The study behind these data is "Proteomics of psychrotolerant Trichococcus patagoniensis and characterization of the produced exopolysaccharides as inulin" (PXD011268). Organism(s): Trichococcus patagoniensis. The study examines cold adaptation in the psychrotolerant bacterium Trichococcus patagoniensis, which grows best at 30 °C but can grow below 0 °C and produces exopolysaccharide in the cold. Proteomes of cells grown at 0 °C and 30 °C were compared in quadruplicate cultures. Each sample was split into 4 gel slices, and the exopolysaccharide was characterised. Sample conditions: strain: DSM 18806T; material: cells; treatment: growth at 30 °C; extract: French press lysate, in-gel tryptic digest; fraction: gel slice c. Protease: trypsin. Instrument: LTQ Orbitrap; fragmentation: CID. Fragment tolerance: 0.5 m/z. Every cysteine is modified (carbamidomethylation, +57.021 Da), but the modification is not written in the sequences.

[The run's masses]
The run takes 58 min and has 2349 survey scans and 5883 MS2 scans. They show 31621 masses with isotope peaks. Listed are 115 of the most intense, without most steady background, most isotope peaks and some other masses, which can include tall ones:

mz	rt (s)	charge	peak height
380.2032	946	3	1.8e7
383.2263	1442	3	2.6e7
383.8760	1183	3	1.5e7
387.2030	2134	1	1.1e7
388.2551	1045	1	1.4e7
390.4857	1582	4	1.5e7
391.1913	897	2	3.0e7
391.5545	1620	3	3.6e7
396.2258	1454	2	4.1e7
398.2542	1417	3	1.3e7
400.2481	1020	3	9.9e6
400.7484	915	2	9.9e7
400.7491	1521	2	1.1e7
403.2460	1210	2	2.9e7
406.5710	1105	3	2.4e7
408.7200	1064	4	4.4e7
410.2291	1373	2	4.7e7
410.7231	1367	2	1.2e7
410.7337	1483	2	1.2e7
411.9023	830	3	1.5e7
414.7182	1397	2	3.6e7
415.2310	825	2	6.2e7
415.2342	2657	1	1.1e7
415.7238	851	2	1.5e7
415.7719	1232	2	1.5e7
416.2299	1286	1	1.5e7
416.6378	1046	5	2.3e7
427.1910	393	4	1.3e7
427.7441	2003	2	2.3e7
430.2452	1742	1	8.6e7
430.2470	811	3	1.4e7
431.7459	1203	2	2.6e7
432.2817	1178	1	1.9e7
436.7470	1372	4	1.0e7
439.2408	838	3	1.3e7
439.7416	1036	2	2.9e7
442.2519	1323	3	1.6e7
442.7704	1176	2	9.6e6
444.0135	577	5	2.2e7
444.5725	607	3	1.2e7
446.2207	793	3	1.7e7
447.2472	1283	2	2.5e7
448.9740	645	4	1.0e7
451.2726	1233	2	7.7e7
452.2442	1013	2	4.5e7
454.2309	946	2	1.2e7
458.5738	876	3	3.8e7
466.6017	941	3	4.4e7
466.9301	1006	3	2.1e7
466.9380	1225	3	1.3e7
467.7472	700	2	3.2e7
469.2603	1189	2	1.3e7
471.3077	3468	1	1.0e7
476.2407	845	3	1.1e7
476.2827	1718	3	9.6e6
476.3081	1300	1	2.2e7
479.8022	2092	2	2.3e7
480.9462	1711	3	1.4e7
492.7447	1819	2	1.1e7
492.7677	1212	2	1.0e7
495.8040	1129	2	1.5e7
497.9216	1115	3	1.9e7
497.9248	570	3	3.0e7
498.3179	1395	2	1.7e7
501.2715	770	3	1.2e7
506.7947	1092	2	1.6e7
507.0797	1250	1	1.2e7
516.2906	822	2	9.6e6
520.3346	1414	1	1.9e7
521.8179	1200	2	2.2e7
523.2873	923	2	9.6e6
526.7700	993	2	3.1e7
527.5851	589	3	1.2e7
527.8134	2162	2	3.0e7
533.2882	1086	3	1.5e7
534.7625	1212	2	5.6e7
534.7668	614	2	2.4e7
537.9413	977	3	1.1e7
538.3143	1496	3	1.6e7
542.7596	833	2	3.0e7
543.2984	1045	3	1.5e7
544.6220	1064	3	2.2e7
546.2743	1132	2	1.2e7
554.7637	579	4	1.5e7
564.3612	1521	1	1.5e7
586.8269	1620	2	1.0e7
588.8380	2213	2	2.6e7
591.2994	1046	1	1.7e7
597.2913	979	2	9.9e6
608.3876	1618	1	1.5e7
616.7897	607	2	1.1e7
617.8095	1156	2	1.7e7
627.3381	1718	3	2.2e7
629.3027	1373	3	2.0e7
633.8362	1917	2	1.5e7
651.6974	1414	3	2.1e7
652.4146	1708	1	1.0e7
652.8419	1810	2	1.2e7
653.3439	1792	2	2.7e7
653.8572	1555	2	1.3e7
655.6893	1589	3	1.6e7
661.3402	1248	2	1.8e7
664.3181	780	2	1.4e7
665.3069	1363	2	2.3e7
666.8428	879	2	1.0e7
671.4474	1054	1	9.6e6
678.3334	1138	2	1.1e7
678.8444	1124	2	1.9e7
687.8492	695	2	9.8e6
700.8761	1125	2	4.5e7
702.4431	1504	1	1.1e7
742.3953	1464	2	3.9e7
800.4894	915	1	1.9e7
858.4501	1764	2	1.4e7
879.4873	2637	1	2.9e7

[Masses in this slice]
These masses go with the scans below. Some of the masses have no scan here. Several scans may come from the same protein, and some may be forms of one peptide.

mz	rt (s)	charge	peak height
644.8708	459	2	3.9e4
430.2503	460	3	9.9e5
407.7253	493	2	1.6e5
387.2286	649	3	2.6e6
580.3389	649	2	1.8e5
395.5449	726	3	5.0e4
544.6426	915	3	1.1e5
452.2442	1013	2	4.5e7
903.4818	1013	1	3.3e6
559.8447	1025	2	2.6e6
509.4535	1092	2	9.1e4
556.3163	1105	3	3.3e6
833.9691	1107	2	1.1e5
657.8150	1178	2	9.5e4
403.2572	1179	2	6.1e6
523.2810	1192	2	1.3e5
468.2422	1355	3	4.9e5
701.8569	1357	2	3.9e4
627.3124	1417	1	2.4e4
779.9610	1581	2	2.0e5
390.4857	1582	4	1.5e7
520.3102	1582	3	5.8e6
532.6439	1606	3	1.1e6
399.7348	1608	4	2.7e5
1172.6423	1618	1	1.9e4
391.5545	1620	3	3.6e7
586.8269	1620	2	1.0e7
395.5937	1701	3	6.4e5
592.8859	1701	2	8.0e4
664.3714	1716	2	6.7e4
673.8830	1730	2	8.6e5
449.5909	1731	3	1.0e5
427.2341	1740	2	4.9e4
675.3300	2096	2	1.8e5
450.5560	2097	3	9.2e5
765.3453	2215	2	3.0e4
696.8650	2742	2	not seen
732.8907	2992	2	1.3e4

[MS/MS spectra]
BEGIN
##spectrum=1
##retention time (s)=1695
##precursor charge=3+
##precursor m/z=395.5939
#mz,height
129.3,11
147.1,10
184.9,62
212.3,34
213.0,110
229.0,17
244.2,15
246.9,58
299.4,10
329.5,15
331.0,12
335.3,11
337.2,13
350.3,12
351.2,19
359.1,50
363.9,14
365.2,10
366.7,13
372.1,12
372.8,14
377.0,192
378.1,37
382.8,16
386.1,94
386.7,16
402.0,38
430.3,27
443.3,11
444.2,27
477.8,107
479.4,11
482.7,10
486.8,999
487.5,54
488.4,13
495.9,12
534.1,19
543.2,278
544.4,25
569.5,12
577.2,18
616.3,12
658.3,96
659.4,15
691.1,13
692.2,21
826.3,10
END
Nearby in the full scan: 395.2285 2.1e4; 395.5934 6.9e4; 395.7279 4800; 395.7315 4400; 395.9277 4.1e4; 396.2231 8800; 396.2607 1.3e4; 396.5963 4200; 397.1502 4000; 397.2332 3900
Proposed sequence: VLLDKTIALAK
Reliability: very high, 99%
Ions assigned: 402.0 = y4, 430.3 = y8(2+), 486.8 = y9(2+), 543.2 = y10(2+), 213.0 = b2, 477.8 = y9-H2O(2+)

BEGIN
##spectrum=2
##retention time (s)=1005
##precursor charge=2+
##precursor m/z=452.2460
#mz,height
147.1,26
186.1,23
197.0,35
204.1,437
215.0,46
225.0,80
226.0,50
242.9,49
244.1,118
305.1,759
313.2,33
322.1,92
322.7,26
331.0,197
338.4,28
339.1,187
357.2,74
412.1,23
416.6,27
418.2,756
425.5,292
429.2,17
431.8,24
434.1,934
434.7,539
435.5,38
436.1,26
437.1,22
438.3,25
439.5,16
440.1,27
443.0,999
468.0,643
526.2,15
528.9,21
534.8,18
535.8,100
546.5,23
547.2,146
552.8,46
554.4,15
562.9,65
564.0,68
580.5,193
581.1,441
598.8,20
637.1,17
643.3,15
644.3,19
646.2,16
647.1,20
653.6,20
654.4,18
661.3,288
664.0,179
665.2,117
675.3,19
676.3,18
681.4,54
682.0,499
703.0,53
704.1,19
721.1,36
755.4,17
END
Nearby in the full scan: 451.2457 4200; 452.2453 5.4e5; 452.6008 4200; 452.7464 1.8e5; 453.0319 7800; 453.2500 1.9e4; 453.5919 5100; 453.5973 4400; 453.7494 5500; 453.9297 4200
Proposed sequence: ELNELTGK
Reliability: very high, 99%
Ions assigned: 147.1 = y1, 204.1 = y2, 305.1 = y3, 418.2 = y4, 547.2 = y5, 661.3 = y6, 331.0 = y6(2+), 357.2 = b3, 186.1 = y2-H2O, 225.0 = b2-H2O, 339.1 = b3-H2O, 215.0 = a2, 443.0 = p-H2O(2+)

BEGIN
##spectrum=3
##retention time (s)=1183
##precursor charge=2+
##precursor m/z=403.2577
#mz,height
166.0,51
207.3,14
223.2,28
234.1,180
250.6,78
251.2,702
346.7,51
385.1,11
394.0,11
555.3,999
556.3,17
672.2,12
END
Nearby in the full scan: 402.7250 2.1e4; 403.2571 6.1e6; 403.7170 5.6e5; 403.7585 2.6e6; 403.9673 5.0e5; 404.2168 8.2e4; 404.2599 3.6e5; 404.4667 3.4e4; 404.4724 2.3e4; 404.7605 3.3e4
Proposed sequence: IHPLGLR
Reliability: high, 90%
Ions assigned: 555.3 = y5, 346.7 = y6(2+), 251.2 = b2, 234.1 = b2-NH3, 223.2 = a2, 556.3 = y5+i

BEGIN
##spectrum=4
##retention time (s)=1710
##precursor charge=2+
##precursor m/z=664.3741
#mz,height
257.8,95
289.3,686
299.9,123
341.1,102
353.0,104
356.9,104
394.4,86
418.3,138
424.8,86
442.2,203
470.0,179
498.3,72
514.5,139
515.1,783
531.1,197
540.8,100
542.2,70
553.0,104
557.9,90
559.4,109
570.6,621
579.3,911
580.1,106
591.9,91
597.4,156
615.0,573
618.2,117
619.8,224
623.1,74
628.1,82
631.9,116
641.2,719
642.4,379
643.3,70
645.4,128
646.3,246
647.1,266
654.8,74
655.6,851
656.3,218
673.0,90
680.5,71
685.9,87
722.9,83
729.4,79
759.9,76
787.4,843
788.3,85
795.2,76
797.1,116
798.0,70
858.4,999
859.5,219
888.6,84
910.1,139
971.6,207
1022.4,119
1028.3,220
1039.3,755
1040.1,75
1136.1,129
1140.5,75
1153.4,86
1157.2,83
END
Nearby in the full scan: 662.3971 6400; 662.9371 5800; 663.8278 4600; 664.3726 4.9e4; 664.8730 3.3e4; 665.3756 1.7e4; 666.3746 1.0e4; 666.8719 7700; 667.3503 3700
Proposed sequence: VAEGIAKQLENR
Reliability: very high, 99%
Ions assigned: 289.3 = y2, 531.1 = y4, 787.4 = y6, 394.4 = y6(2+), 858.4 = y7, 971.6 = y8, 1028.3 = y9, 515.1 = y9(2+), 1157.2 = y10, 579.3 = y10(2+), 615.0 = y11(2+), 299.9 = b3, 356.9 = b4, 470.0 = b5, 797.1 = b8, 1039.3 = b10, 1153.4 = b11, 1140.5 = y10-NH3, 1022.4 = b10-NH3, 442.2 = a5, 641.2 = y5-H2O or a7, 655.6 = p-H2O(2+), 788.3 = y6+i, 798.0 = b8+i, 859.5 = y7+i, 1040.1 = b10+i

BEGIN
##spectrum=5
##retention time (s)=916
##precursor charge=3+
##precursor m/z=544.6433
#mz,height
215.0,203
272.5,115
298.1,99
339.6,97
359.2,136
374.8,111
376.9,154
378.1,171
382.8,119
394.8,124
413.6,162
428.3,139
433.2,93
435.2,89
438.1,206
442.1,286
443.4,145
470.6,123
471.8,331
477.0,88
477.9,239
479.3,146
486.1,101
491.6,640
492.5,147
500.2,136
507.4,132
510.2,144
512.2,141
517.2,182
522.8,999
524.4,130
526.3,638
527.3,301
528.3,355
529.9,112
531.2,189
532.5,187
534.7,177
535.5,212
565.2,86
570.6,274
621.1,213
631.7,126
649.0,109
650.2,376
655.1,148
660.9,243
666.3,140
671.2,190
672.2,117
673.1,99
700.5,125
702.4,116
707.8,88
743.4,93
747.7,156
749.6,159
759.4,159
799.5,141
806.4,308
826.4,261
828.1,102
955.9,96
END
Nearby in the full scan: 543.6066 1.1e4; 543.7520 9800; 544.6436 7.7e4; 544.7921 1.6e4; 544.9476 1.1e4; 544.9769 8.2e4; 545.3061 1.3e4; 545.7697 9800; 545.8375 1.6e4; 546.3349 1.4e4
Proposed sequence: M(ox)KKPIVIGVTGGSGSGK
Reliability: very high, 98%
Ions assigned: 435.2 = y5, 650.2 = y8, 806.4 = y10, 826.4 = b7, 491.6 = b9(2+), 531.2 = y7-H2O, 743.4 = b16(2+) or y16(2+)

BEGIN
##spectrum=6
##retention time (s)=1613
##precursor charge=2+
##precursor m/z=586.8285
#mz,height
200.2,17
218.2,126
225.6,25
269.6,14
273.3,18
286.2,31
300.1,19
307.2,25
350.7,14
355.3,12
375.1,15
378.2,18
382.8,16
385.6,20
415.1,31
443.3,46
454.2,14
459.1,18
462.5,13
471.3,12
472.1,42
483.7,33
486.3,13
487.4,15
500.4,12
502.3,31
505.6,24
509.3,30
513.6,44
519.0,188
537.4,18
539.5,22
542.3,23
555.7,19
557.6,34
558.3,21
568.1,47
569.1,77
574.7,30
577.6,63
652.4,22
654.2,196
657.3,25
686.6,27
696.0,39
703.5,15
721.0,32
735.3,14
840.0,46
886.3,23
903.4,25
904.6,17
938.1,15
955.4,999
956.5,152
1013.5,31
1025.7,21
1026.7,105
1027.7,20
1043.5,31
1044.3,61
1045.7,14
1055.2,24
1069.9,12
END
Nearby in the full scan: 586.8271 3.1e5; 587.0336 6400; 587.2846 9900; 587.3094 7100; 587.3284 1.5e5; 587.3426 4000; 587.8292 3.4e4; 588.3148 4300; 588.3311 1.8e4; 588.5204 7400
Proposed sequence: VGIIRDWDAK
Reliability: very high, 99%
Ions assigned: 218.2 = y2, 519.0 = y4, 903.4 = y7, 654.2 = b6, 955.4 = b8, 1026.7 = b9, 886.3 = y7-NH3, 904.6 = y7+i, 956.5 = b8+i, 1027.7 = b9+i

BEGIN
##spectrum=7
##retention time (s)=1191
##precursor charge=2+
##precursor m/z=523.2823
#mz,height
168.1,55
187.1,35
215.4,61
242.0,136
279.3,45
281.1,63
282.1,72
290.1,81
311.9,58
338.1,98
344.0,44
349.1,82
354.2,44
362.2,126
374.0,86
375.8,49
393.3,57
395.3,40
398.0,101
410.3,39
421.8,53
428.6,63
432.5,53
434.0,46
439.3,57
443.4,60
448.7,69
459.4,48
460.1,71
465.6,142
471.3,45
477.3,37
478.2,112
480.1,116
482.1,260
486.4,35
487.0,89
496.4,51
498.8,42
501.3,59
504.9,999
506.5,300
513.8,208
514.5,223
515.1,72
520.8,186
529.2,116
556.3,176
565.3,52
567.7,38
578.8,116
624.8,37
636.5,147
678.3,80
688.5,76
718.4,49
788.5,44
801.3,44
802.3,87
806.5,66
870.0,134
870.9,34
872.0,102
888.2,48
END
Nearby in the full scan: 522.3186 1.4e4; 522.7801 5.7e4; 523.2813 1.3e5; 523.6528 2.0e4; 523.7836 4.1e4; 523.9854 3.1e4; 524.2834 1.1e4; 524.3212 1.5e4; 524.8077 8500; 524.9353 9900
Proposed sequence: no peptide assigned

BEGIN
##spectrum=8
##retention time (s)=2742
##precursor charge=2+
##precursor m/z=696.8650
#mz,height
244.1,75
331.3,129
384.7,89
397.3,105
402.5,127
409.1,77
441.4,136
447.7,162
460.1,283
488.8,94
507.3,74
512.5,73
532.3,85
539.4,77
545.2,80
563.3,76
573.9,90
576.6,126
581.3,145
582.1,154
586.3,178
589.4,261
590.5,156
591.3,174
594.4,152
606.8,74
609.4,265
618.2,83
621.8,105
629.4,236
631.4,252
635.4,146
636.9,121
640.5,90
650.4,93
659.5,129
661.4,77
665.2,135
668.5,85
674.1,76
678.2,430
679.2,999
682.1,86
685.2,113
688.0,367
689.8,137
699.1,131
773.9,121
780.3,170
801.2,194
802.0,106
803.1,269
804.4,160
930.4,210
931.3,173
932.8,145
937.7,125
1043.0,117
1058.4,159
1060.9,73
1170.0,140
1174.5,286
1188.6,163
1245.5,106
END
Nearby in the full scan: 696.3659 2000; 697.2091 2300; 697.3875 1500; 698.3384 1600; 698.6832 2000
Proposed sequence: no reliable match

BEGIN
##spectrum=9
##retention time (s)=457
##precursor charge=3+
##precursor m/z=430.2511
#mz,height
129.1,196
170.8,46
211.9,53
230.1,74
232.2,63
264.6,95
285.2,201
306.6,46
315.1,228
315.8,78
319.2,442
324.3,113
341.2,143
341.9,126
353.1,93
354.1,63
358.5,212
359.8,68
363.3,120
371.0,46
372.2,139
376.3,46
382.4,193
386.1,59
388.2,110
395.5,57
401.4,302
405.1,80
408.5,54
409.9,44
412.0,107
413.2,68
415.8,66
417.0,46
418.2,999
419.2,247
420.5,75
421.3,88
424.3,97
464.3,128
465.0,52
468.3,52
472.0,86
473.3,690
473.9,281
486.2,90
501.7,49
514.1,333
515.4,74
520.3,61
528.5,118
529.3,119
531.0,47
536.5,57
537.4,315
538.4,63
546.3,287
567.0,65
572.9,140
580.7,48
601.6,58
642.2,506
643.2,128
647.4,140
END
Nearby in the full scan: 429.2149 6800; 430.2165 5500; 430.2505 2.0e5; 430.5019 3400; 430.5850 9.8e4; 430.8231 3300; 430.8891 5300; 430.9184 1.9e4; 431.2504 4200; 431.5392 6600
Proposed sequence: SGAKGIKTQVSGR
Reliability: very high, 99%
Ions assigned: 232.2 = y2, 319.2 = y3, 418.2 = y4, 546.3 = y5, 647.4 = y6, 388.2 = y7(2+), 473.3 = y9(2+), 537.4 = y10(2+), 572.9 = y11(2+), 382.4 = y11(3+), 601.6 = y12(2+), 514.1 = b6, 642.2 = b7, 372.2 = b8(2+), 363.3 = b8-H2O(2+), 324.3 = y6(2+) or b10(3+), 401.4 = b5 or y12(3+), 529.3 = b11(2+) or y5-NH3, 424.3 = p-H2O(3+), 419.2 = y4+i, 643.2 = b7+i

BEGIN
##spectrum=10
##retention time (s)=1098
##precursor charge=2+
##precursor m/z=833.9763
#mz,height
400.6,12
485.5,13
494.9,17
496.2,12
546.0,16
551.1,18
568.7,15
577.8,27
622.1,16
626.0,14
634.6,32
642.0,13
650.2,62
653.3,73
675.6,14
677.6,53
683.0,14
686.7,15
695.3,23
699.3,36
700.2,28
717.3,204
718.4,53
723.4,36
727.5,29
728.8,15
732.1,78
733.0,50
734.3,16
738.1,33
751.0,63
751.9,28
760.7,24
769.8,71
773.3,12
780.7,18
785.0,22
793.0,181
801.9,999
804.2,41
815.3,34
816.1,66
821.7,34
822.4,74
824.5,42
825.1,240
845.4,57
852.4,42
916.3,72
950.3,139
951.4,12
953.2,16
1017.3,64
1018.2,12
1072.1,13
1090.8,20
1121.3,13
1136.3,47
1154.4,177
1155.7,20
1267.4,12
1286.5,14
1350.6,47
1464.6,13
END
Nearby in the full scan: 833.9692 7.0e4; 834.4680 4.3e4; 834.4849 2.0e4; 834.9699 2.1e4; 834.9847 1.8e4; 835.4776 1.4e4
Proposed sequence: VNVSIHTAKPGM(ox)VIGK
Reliability: very high, 99%
Ions assigned: 717.3 = y7, 845.4 = y8, 916.3 = y9, 1017.3 = y10, 1154.4 = y11, 577.8 = y11(2+), 727.5 = y14(2+), 650.2 = b6, 822.4 = b8, 950.3 = b9, 1350.6 = b13, 699.3 = y7-H2O, 804.2 = b8-H2O, 825.1 = p-H2O(2+), 718.4 = y7+i, 951.4 = b9+i, 1018.2 = y10+i

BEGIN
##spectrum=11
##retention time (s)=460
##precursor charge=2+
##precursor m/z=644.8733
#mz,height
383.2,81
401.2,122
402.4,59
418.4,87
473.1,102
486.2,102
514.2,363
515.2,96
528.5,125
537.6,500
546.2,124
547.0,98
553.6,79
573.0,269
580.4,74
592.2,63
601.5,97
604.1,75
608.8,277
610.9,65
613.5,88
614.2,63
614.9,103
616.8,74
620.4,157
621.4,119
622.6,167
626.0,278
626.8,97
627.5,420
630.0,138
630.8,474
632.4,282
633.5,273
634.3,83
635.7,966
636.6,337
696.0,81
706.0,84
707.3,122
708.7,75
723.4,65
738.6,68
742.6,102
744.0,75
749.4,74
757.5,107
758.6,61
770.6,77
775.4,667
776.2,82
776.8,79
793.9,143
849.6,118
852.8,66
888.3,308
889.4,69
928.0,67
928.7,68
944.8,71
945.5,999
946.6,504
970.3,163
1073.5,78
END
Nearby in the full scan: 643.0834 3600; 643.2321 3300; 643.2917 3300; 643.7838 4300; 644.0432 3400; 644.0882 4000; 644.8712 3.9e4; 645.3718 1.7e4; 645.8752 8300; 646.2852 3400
Same neutral mass as scan 9, in a different charge state and at about the same time. Recurring here: scan 9's b6, y5, y10(2+), y11(2+) and y12(2+).
Proposed sequence: SGAKGIKTQVSGR
Reliability: very high, 99%
Ions assigned: 546.2 = y5, 775.4 = y7, 945.5 = y9, 1073.5 = y10, 537.6 = y10(2+), 573.0 = y11(2+), 601.5 = y12(2+), 401.2 = b5, 514.2 = b6, 383.2 = b5-H2O, 635.7 = p-H2O(2+), 515.2 = b6+i, 946.6 = y9+i

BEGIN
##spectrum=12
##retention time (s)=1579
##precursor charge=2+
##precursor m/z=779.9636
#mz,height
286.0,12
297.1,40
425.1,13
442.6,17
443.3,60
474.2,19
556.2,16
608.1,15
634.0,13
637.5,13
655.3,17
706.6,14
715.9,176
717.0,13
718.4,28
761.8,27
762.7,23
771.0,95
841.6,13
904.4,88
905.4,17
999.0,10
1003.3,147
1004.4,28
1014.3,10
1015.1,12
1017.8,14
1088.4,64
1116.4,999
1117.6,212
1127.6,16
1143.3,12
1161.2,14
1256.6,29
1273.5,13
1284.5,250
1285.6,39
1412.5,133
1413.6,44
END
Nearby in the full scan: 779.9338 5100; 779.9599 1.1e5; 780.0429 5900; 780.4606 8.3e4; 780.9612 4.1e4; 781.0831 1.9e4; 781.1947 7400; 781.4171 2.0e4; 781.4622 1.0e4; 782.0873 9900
Proposed sequence: VWIYRGEVLPAKK
Reliability: very high, 99%
Ions assigned: 443.3 = y4, 556.2 = y5, 718.4 = b5, 904.4 = b7, 1003.3 = b8, 1116.4 = b9, 1284.5 = b11, 1412.5 = b12, 1088.4 = a9, 771.0 = p-H2O(2+), 905.4 = b7+i, 1004.4 = b8+i, 1117.6 = b9+i, 1285.6 = b11+i, 1413.6 = b12+i

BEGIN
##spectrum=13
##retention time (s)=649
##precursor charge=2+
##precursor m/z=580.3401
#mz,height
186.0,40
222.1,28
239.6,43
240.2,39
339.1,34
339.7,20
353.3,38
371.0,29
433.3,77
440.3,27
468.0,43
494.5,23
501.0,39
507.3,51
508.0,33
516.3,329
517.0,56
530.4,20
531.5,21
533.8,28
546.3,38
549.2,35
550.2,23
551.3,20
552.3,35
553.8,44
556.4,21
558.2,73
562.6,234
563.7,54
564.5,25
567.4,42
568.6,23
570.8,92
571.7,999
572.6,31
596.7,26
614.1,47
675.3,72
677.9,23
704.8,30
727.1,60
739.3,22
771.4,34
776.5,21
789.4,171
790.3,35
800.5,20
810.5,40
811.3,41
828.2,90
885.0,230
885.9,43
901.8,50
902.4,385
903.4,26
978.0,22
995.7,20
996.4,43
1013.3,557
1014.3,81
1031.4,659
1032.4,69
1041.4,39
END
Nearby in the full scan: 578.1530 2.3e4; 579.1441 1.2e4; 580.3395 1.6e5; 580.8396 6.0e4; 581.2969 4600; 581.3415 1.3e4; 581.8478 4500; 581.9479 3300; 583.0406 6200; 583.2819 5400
Proposed sequence: KELNELTGKK
Reliability: very high, 99%
Ions assigned: 433.3 = y4, 546.3 = y5, 675.3 = y6, 789.4 = y7, 902.4 = y8, 1031.4 = y9, 516.3 = y9(2+), 371.0 = b3, 614.1 = b5, 727.1 = b6, 828.2 = b7, 1013.3 = b9, 468.0 = b4-NH3, 811.3 = b7-NH3, 996.4 = b9-NH3, 790.3 = y7+i, 903.4 = y8+i, 1014.3 = b9+i, 1032.4 = y9+i

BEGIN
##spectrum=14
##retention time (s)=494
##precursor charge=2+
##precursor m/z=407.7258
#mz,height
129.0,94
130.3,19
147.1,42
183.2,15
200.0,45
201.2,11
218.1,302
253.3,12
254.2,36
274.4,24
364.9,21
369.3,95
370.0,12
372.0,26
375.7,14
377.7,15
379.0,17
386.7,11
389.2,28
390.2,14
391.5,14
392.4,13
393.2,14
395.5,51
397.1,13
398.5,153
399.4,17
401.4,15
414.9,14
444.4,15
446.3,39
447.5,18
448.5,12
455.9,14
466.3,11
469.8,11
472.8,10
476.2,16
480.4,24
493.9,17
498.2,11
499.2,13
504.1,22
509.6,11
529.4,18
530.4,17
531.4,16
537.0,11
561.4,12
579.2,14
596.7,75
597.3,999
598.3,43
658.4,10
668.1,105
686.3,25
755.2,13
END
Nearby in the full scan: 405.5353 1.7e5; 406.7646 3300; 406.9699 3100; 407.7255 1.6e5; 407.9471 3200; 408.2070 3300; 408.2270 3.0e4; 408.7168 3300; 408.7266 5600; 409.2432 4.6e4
Proposed sequence: RPDLDAK
Reliability: very high, 99%
Ions assigned: 147.1 = y1, 218.1 = y2, 446.3 = y4, 254.2 = b2, 369.3 = b3, 597.3 = b5, 129.0 = a1 or y1-H2O, 398.5 = p-H2O(2+), 598.3 = b5+i

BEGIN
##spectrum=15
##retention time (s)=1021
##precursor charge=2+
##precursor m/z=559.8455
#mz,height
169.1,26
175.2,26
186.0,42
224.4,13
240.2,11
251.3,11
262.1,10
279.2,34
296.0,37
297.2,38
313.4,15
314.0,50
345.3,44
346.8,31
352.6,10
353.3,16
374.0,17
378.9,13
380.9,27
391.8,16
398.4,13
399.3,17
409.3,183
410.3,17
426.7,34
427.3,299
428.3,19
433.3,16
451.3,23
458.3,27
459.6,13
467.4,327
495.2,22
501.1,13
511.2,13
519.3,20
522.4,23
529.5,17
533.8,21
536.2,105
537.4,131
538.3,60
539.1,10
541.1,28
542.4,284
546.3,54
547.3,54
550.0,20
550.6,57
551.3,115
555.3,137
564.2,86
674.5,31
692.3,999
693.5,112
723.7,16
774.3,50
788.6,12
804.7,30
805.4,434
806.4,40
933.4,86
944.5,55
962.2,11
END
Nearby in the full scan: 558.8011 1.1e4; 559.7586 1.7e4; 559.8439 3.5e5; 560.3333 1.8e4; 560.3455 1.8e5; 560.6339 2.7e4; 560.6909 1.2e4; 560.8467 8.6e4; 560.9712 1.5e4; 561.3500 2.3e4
Compared with scan 3, this peptide measures about 313.18 Da heavier. The peaks in common include that scan's y5 and y6(2+). Moved by the same mass: scan 3's b2 to 564.2 (b5 here).
Proposed sequence: GQKIHPLGLR
Reliability: very high, 99%
Ions assigned: 175.2 = y1, 345.3 = y3, 458.3 = y4, 555.3 = y5, 692.3 = y6, 346.8 = y6(2+), 805.4 = y7, 933.4 = y8, 467.4 = y8(2+), 186.0 = b2, 314.0 = b3, 427.3 = b4, 564.2 = b5, 774.3 = b7, 944.5 = b9, 169.1 = b2-NH3, 296.0 = b3-H2O, 297.2 = b3-NH3, 409.3 = b4-H2O, 546.3 = b5-H2O, 536.2 = a5, 428.3 = b4+i, 693.5 = y6+i, 806.4 = y7+i

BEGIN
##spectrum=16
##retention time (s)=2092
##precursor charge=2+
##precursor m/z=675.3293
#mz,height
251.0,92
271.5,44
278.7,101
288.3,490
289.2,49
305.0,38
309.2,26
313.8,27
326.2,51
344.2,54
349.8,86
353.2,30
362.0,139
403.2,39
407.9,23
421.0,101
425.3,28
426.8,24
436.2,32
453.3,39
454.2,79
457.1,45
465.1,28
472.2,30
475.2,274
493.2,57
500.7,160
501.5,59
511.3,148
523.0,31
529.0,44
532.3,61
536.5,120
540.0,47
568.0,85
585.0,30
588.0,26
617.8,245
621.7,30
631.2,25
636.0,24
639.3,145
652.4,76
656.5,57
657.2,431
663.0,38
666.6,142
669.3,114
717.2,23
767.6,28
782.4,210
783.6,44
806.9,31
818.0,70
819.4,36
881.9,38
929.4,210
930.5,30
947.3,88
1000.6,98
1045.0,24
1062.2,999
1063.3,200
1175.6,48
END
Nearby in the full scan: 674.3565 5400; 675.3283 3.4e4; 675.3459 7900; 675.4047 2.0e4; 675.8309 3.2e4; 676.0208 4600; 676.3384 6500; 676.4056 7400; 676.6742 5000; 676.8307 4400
Proposed sequence: DYAAFLHEDLR
Reliability: very high, 99%
Ions assigned: 288.3 = y2, 403.2 = y3, 532.3 = y4, 669.3 = y5, 782.4 = y6, 929.4 = y7, 1000.6 = y8, 500.7 = y8(2+), 536.5 = y9(2+), 617.8 = y10(2+), 349.8 = b3, 421.0 = b4, 568.0 = b5, 947.3 = b8, 1062.2 = b9, 1175.6 = b10, 251.0 = a2, 930.5 = y7+i, 1063.3 = b9+i

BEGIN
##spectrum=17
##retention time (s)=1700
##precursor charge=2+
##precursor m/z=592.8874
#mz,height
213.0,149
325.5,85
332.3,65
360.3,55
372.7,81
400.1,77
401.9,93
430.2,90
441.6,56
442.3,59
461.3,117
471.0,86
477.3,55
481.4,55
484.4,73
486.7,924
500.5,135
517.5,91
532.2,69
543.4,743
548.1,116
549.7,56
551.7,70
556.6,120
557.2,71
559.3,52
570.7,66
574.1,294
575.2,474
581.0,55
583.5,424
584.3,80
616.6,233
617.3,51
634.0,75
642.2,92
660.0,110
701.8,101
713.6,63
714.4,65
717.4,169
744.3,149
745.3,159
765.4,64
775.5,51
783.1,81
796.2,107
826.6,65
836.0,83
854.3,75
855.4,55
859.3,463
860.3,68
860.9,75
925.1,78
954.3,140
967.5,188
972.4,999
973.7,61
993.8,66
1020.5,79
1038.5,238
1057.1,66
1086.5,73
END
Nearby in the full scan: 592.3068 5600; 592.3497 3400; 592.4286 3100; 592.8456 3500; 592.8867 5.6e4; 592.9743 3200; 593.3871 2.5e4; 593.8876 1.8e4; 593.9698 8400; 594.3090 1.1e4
The same neutral mass as scan 1, in a different charge state and at about the same time. The peaks in common include scan 1's b2, y4, y8(2+), y9(2+) and y10(2+).
Proposed sequence: VLLDKTIALAK
Reliability: very high, 99%
Ions assigned: 401.9 = y4, 744.3 = y7, 372.7 = y7(2+), 859.3 = y8, 430.2 = y8(2+), 972.4 = y9, 486.7 = y9(2+), 543.4 = y10(2+), 213.0 = b2, 783.1 = b7, 854.3 = b8, 967.5 = b9, 1038.5 = b10, 765.4 = b7-H2O, 1020.5 = b10-H2O, 583.5 = p-H2O(2+), 860.3 = y8+i

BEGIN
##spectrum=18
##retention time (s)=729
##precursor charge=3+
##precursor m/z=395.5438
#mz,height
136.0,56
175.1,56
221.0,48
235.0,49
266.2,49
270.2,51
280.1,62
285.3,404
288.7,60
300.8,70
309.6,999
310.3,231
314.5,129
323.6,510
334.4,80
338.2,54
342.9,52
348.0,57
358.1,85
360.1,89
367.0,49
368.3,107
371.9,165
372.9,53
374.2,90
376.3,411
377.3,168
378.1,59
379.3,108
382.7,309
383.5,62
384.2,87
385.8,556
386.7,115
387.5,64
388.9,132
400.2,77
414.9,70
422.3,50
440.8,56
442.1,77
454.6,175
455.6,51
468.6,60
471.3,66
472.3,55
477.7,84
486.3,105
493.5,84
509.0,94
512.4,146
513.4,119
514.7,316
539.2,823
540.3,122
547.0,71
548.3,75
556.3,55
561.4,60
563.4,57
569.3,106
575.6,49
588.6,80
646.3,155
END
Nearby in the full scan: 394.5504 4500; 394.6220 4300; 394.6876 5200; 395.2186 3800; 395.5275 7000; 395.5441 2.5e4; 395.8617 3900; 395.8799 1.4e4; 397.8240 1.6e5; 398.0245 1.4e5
Proposed sequence: RKDFVYSNR
Reliability: very high, 99%
Ions assigned: 175.1 = y1, 376.3 = y3, 539.2 = y4, 270.2 = y4(2+), 514.7 = y8(2+), 285.3 = b2, 400.2 = b3, 646.3 = b5, 323.6 = b5(2+), 136.0 = imm. Y, 540.3 = y4+i

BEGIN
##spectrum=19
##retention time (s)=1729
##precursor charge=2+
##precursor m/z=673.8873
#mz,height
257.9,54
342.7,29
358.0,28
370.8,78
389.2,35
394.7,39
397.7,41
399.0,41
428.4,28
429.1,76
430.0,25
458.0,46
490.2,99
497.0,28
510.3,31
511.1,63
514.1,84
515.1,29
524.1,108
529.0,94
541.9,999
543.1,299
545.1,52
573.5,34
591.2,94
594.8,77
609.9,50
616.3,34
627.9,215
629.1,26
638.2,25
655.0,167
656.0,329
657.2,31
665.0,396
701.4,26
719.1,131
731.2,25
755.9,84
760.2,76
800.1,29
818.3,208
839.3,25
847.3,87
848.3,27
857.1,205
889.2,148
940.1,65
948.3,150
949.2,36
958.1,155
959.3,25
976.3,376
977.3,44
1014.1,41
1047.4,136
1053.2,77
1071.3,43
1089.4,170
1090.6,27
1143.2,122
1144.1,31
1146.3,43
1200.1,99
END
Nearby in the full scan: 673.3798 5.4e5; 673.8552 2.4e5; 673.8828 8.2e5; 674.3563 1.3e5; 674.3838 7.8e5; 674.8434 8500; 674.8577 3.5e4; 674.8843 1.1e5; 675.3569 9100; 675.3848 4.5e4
Proposed sequence: SAVISAVQTTIEK
Reliability: very high, 99%
Ions assigned: 389.2 = y3, 490.2 = y4, 591.2 = y5, 719.1 = y6, 818.3 = y7, 889.2 = y8, 976.3 = y9, 1089.4 = y10, 545.1 = y10(2+), 594.8 = y11(2+), 458.0 = b5, 529.0 = b6, 627.9 = b7, 857.1 = b9, 958.1 = b10, 511.1 = b6-H2O, 839.3 = b9-H2O, 665.0 = p-H2O(2+), 629.1 = b7+i, 977.3 = y9+i

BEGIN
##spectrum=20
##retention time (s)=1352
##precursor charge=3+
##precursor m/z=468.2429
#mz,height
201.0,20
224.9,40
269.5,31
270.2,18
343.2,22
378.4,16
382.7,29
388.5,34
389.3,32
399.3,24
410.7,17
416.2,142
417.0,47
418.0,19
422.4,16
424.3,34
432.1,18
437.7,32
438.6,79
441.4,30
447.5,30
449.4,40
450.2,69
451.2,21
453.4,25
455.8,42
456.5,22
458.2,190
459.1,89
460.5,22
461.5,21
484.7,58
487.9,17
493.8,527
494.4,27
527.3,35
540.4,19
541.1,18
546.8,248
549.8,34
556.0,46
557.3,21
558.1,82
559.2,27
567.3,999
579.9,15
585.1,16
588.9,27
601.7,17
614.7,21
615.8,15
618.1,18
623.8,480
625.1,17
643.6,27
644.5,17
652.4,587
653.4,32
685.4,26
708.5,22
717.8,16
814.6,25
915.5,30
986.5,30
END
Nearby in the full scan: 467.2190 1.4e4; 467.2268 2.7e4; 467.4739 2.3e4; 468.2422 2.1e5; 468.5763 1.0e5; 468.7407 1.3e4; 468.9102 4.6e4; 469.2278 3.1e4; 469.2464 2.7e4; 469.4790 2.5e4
Proposed sequence: VGLFATEGTHQSR
Reliability: very high, 99%
Ions assigned: 527.3 = y4, 685.4 = y6, 343.2 = y6(2+), 915.5 = y8, 458.2 = y8(2+), 986.5 = y9, 493.8 = y9(2+), 567.3 = y10(2+), 623.8 = y11(2+), 416.2 = y11(3+), 652.4 = y12(2+), 558.1 = y10-H2O(2+)

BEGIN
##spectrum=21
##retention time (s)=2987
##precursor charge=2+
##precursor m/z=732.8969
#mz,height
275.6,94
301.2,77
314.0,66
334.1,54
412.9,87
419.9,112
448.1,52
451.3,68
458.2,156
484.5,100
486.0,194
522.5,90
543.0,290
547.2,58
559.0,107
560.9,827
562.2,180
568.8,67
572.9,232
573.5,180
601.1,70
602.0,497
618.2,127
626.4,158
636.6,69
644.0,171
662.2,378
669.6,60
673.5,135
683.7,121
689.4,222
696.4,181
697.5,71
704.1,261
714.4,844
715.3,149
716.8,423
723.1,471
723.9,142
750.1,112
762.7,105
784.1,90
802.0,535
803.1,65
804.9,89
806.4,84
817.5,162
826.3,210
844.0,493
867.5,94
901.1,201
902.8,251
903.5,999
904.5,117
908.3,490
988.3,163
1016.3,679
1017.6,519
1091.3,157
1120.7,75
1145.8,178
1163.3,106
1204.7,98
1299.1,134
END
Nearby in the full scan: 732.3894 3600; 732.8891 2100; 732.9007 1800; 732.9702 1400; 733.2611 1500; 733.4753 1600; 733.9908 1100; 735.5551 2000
Proposed sequence: no peptide assigned

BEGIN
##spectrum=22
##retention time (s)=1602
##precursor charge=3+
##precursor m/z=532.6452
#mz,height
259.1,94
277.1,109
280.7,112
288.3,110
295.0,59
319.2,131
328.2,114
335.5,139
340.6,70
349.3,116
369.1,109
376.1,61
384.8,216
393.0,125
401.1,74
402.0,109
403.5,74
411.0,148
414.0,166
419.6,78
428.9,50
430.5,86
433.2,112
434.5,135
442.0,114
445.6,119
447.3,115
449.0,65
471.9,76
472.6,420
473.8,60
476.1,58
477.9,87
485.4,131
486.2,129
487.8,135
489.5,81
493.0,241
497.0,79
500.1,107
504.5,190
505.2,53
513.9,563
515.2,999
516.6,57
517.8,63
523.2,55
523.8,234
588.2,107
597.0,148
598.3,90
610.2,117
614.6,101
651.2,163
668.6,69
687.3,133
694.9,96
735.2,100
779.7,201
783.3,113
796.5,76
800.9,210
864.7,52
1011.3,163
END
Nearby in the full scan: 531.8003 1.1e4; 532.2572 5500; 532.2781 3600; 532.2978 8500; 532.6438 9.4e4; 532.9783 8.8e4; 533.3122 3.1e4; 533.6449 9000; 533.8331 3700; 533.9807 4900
Proposed sequence: RPDLDAKLVAEGIAK
Reliability: very high, 98%
Ions assigned: 259.1 = y5(2+), 588.2 = y6, 687.3 = y7, 614.6 = y12(2+), 369.1 = b3, 796.5 = b7, 651.2 = b6-NH3, 500.1 = y10(2+) or y5-NH3

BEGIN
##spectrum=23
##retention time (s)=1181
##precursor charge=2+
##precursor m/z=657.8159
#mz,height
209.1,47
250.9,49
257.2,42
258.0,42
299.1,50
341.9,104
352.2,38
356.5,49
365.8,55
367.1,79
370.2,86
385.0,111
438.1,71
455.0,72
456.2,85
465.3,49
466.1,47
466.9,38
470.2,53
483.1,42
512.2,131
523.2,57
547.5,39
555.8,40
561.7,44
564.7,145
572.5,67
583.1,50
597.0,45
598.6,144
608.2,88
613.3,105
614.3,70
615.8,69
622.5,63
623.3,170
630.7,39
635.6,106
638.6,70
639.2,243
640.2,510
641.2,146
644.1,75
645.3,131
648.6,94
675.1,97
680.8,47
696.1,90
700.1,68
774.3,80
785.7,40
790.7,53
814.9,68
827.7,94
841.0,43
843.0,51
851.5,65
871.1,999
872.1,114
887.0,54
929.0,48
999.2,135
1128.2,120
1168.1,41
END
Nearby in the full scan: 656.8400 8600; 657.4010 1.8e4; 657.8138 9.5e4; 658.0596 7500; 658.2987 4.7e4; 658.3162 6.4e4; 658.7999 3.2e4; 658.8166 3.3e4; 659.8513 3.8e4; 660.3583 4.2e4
Proposed sequence: SVEQPVYDYSK
Reliability: very high, 99%
Ions assigned: 512.2 = y4, 675.1 = y5, 774.3 = y6, 871.1 = y7, 999.2 = y8, 1128.2 = y9, 564.7 = y9(2+), 640.2 = b6, 523.2 = b5-H2O, 623.3 = b6-NH3, 648.6 = p-H2O(2+), 641.2 = b6+i, 872.1 = y7+i

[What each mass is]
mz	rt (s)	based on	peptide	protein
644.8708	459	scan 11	SGAKGIKTQVSGR	rpsC
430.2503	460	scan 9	SGAKGIKTQVSGR	rpsC
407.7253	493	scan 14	RPDLDAK	rpsC
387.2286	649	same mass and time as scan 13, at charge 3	KELNELTGKK	rpsC
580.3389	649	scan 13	KELNELTGKK	rpsC
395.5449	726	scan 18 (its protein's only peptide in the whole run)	RKDFVYSNR	recU (rests on one peptide)
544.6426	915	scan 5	M(ox)KKPIVIGVTGGSGSGK	udk
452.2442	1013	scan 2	ELNELTGK	rpsC
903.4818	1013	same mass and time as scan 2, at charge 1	ELNELTGK	rpsC
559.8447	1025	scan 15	GQKIHPLGLR	rpsC
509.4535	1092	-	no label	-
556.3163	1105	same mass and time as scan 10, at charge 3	VNVSIHTAKPGM(ox)VIGK	rpsC
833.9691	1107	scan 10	VNVSIHTAKPGM(ox)VIGK	rpsC
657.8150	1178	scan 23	SVEQPVYDYSK	udk
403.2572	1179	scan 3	IHPLGLR	rpsC
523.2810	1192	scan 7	no label	-
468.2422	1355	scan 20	VGLFATEGTHQSR	Aspartate racemase (A0A2T5IR19)
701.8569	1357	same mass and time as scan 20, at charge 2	VGLFATEGTHQSR	Aspartate racemase (A0A2T5IR19)
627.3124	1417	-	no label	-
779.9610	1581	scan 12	VWIYRGEVLPAKK	rpsC
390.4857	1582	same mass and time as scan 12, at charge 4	VWIYRGEVLPAKK	rpsC
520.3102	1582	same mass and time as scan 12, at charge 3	VWIYRGEVLPAKK	rpsC
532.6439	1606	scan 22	RPDLDAKLVAEGIAK	rpsC
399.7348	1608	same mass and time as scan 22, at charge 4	RPDLDAKLVAEGIAK	rpsC
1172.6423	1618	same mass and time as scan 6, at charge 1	VGIIRDWDAK	rpsC
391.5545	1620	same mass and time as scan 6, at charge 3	VGIIRDWDAK	rpsC
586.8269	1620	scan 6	VGIIRDWDAK	rpsC
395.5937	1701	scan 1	VLLDKTIALAK	Aspartate racemase (A0A2T5IR19)
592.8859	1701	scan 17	VLLDKTIALAK	Aspartate racemase (A0A2T5IR19)
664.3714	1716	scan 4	VAEGIAKQLENR	rpsC
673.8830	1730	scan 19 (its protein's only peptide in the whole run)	SAVISAVQTTIEK	proC (rests on one peptide)
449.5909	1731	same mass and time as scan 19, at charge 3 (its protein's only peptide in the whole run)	SAVISAVQTTIEK	proC (rests on one peptide)
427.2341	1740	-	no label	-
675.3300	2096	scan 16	DYAAFLHEDLR	rpsC
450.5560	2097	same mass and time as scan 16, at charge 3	DYAAFLHEDLR	rpsC
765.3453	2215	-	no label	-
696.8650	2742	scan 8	no label	-
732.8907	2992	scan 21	no label	-

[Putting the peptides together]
- Scans 1, 17 and 20: 2 peptides of Aspartate racemase (C8U37_101107, A0A2T5IR19). These scans cover residues 123-135 and 220-230 of its 234 residues.
- Scans 2, 3, 4, 6, 9, 10, 11, 12, 13, 14, 15, 16 and 22: 12 peptides of Small ribosomal subunit protein uS3 (rpsC, A0A2T5IP89). These scans cover residues 2-21, 27-37, 63-78, 88-97, 107-126, 143-155 and 199-211 of its 218 residues.
- Scans 5 and 23: 2 peptides of Uridine kinase (udk, A0A2T5IRA3). These scans cover residues 1-17 and 81-91 of its 209 residues.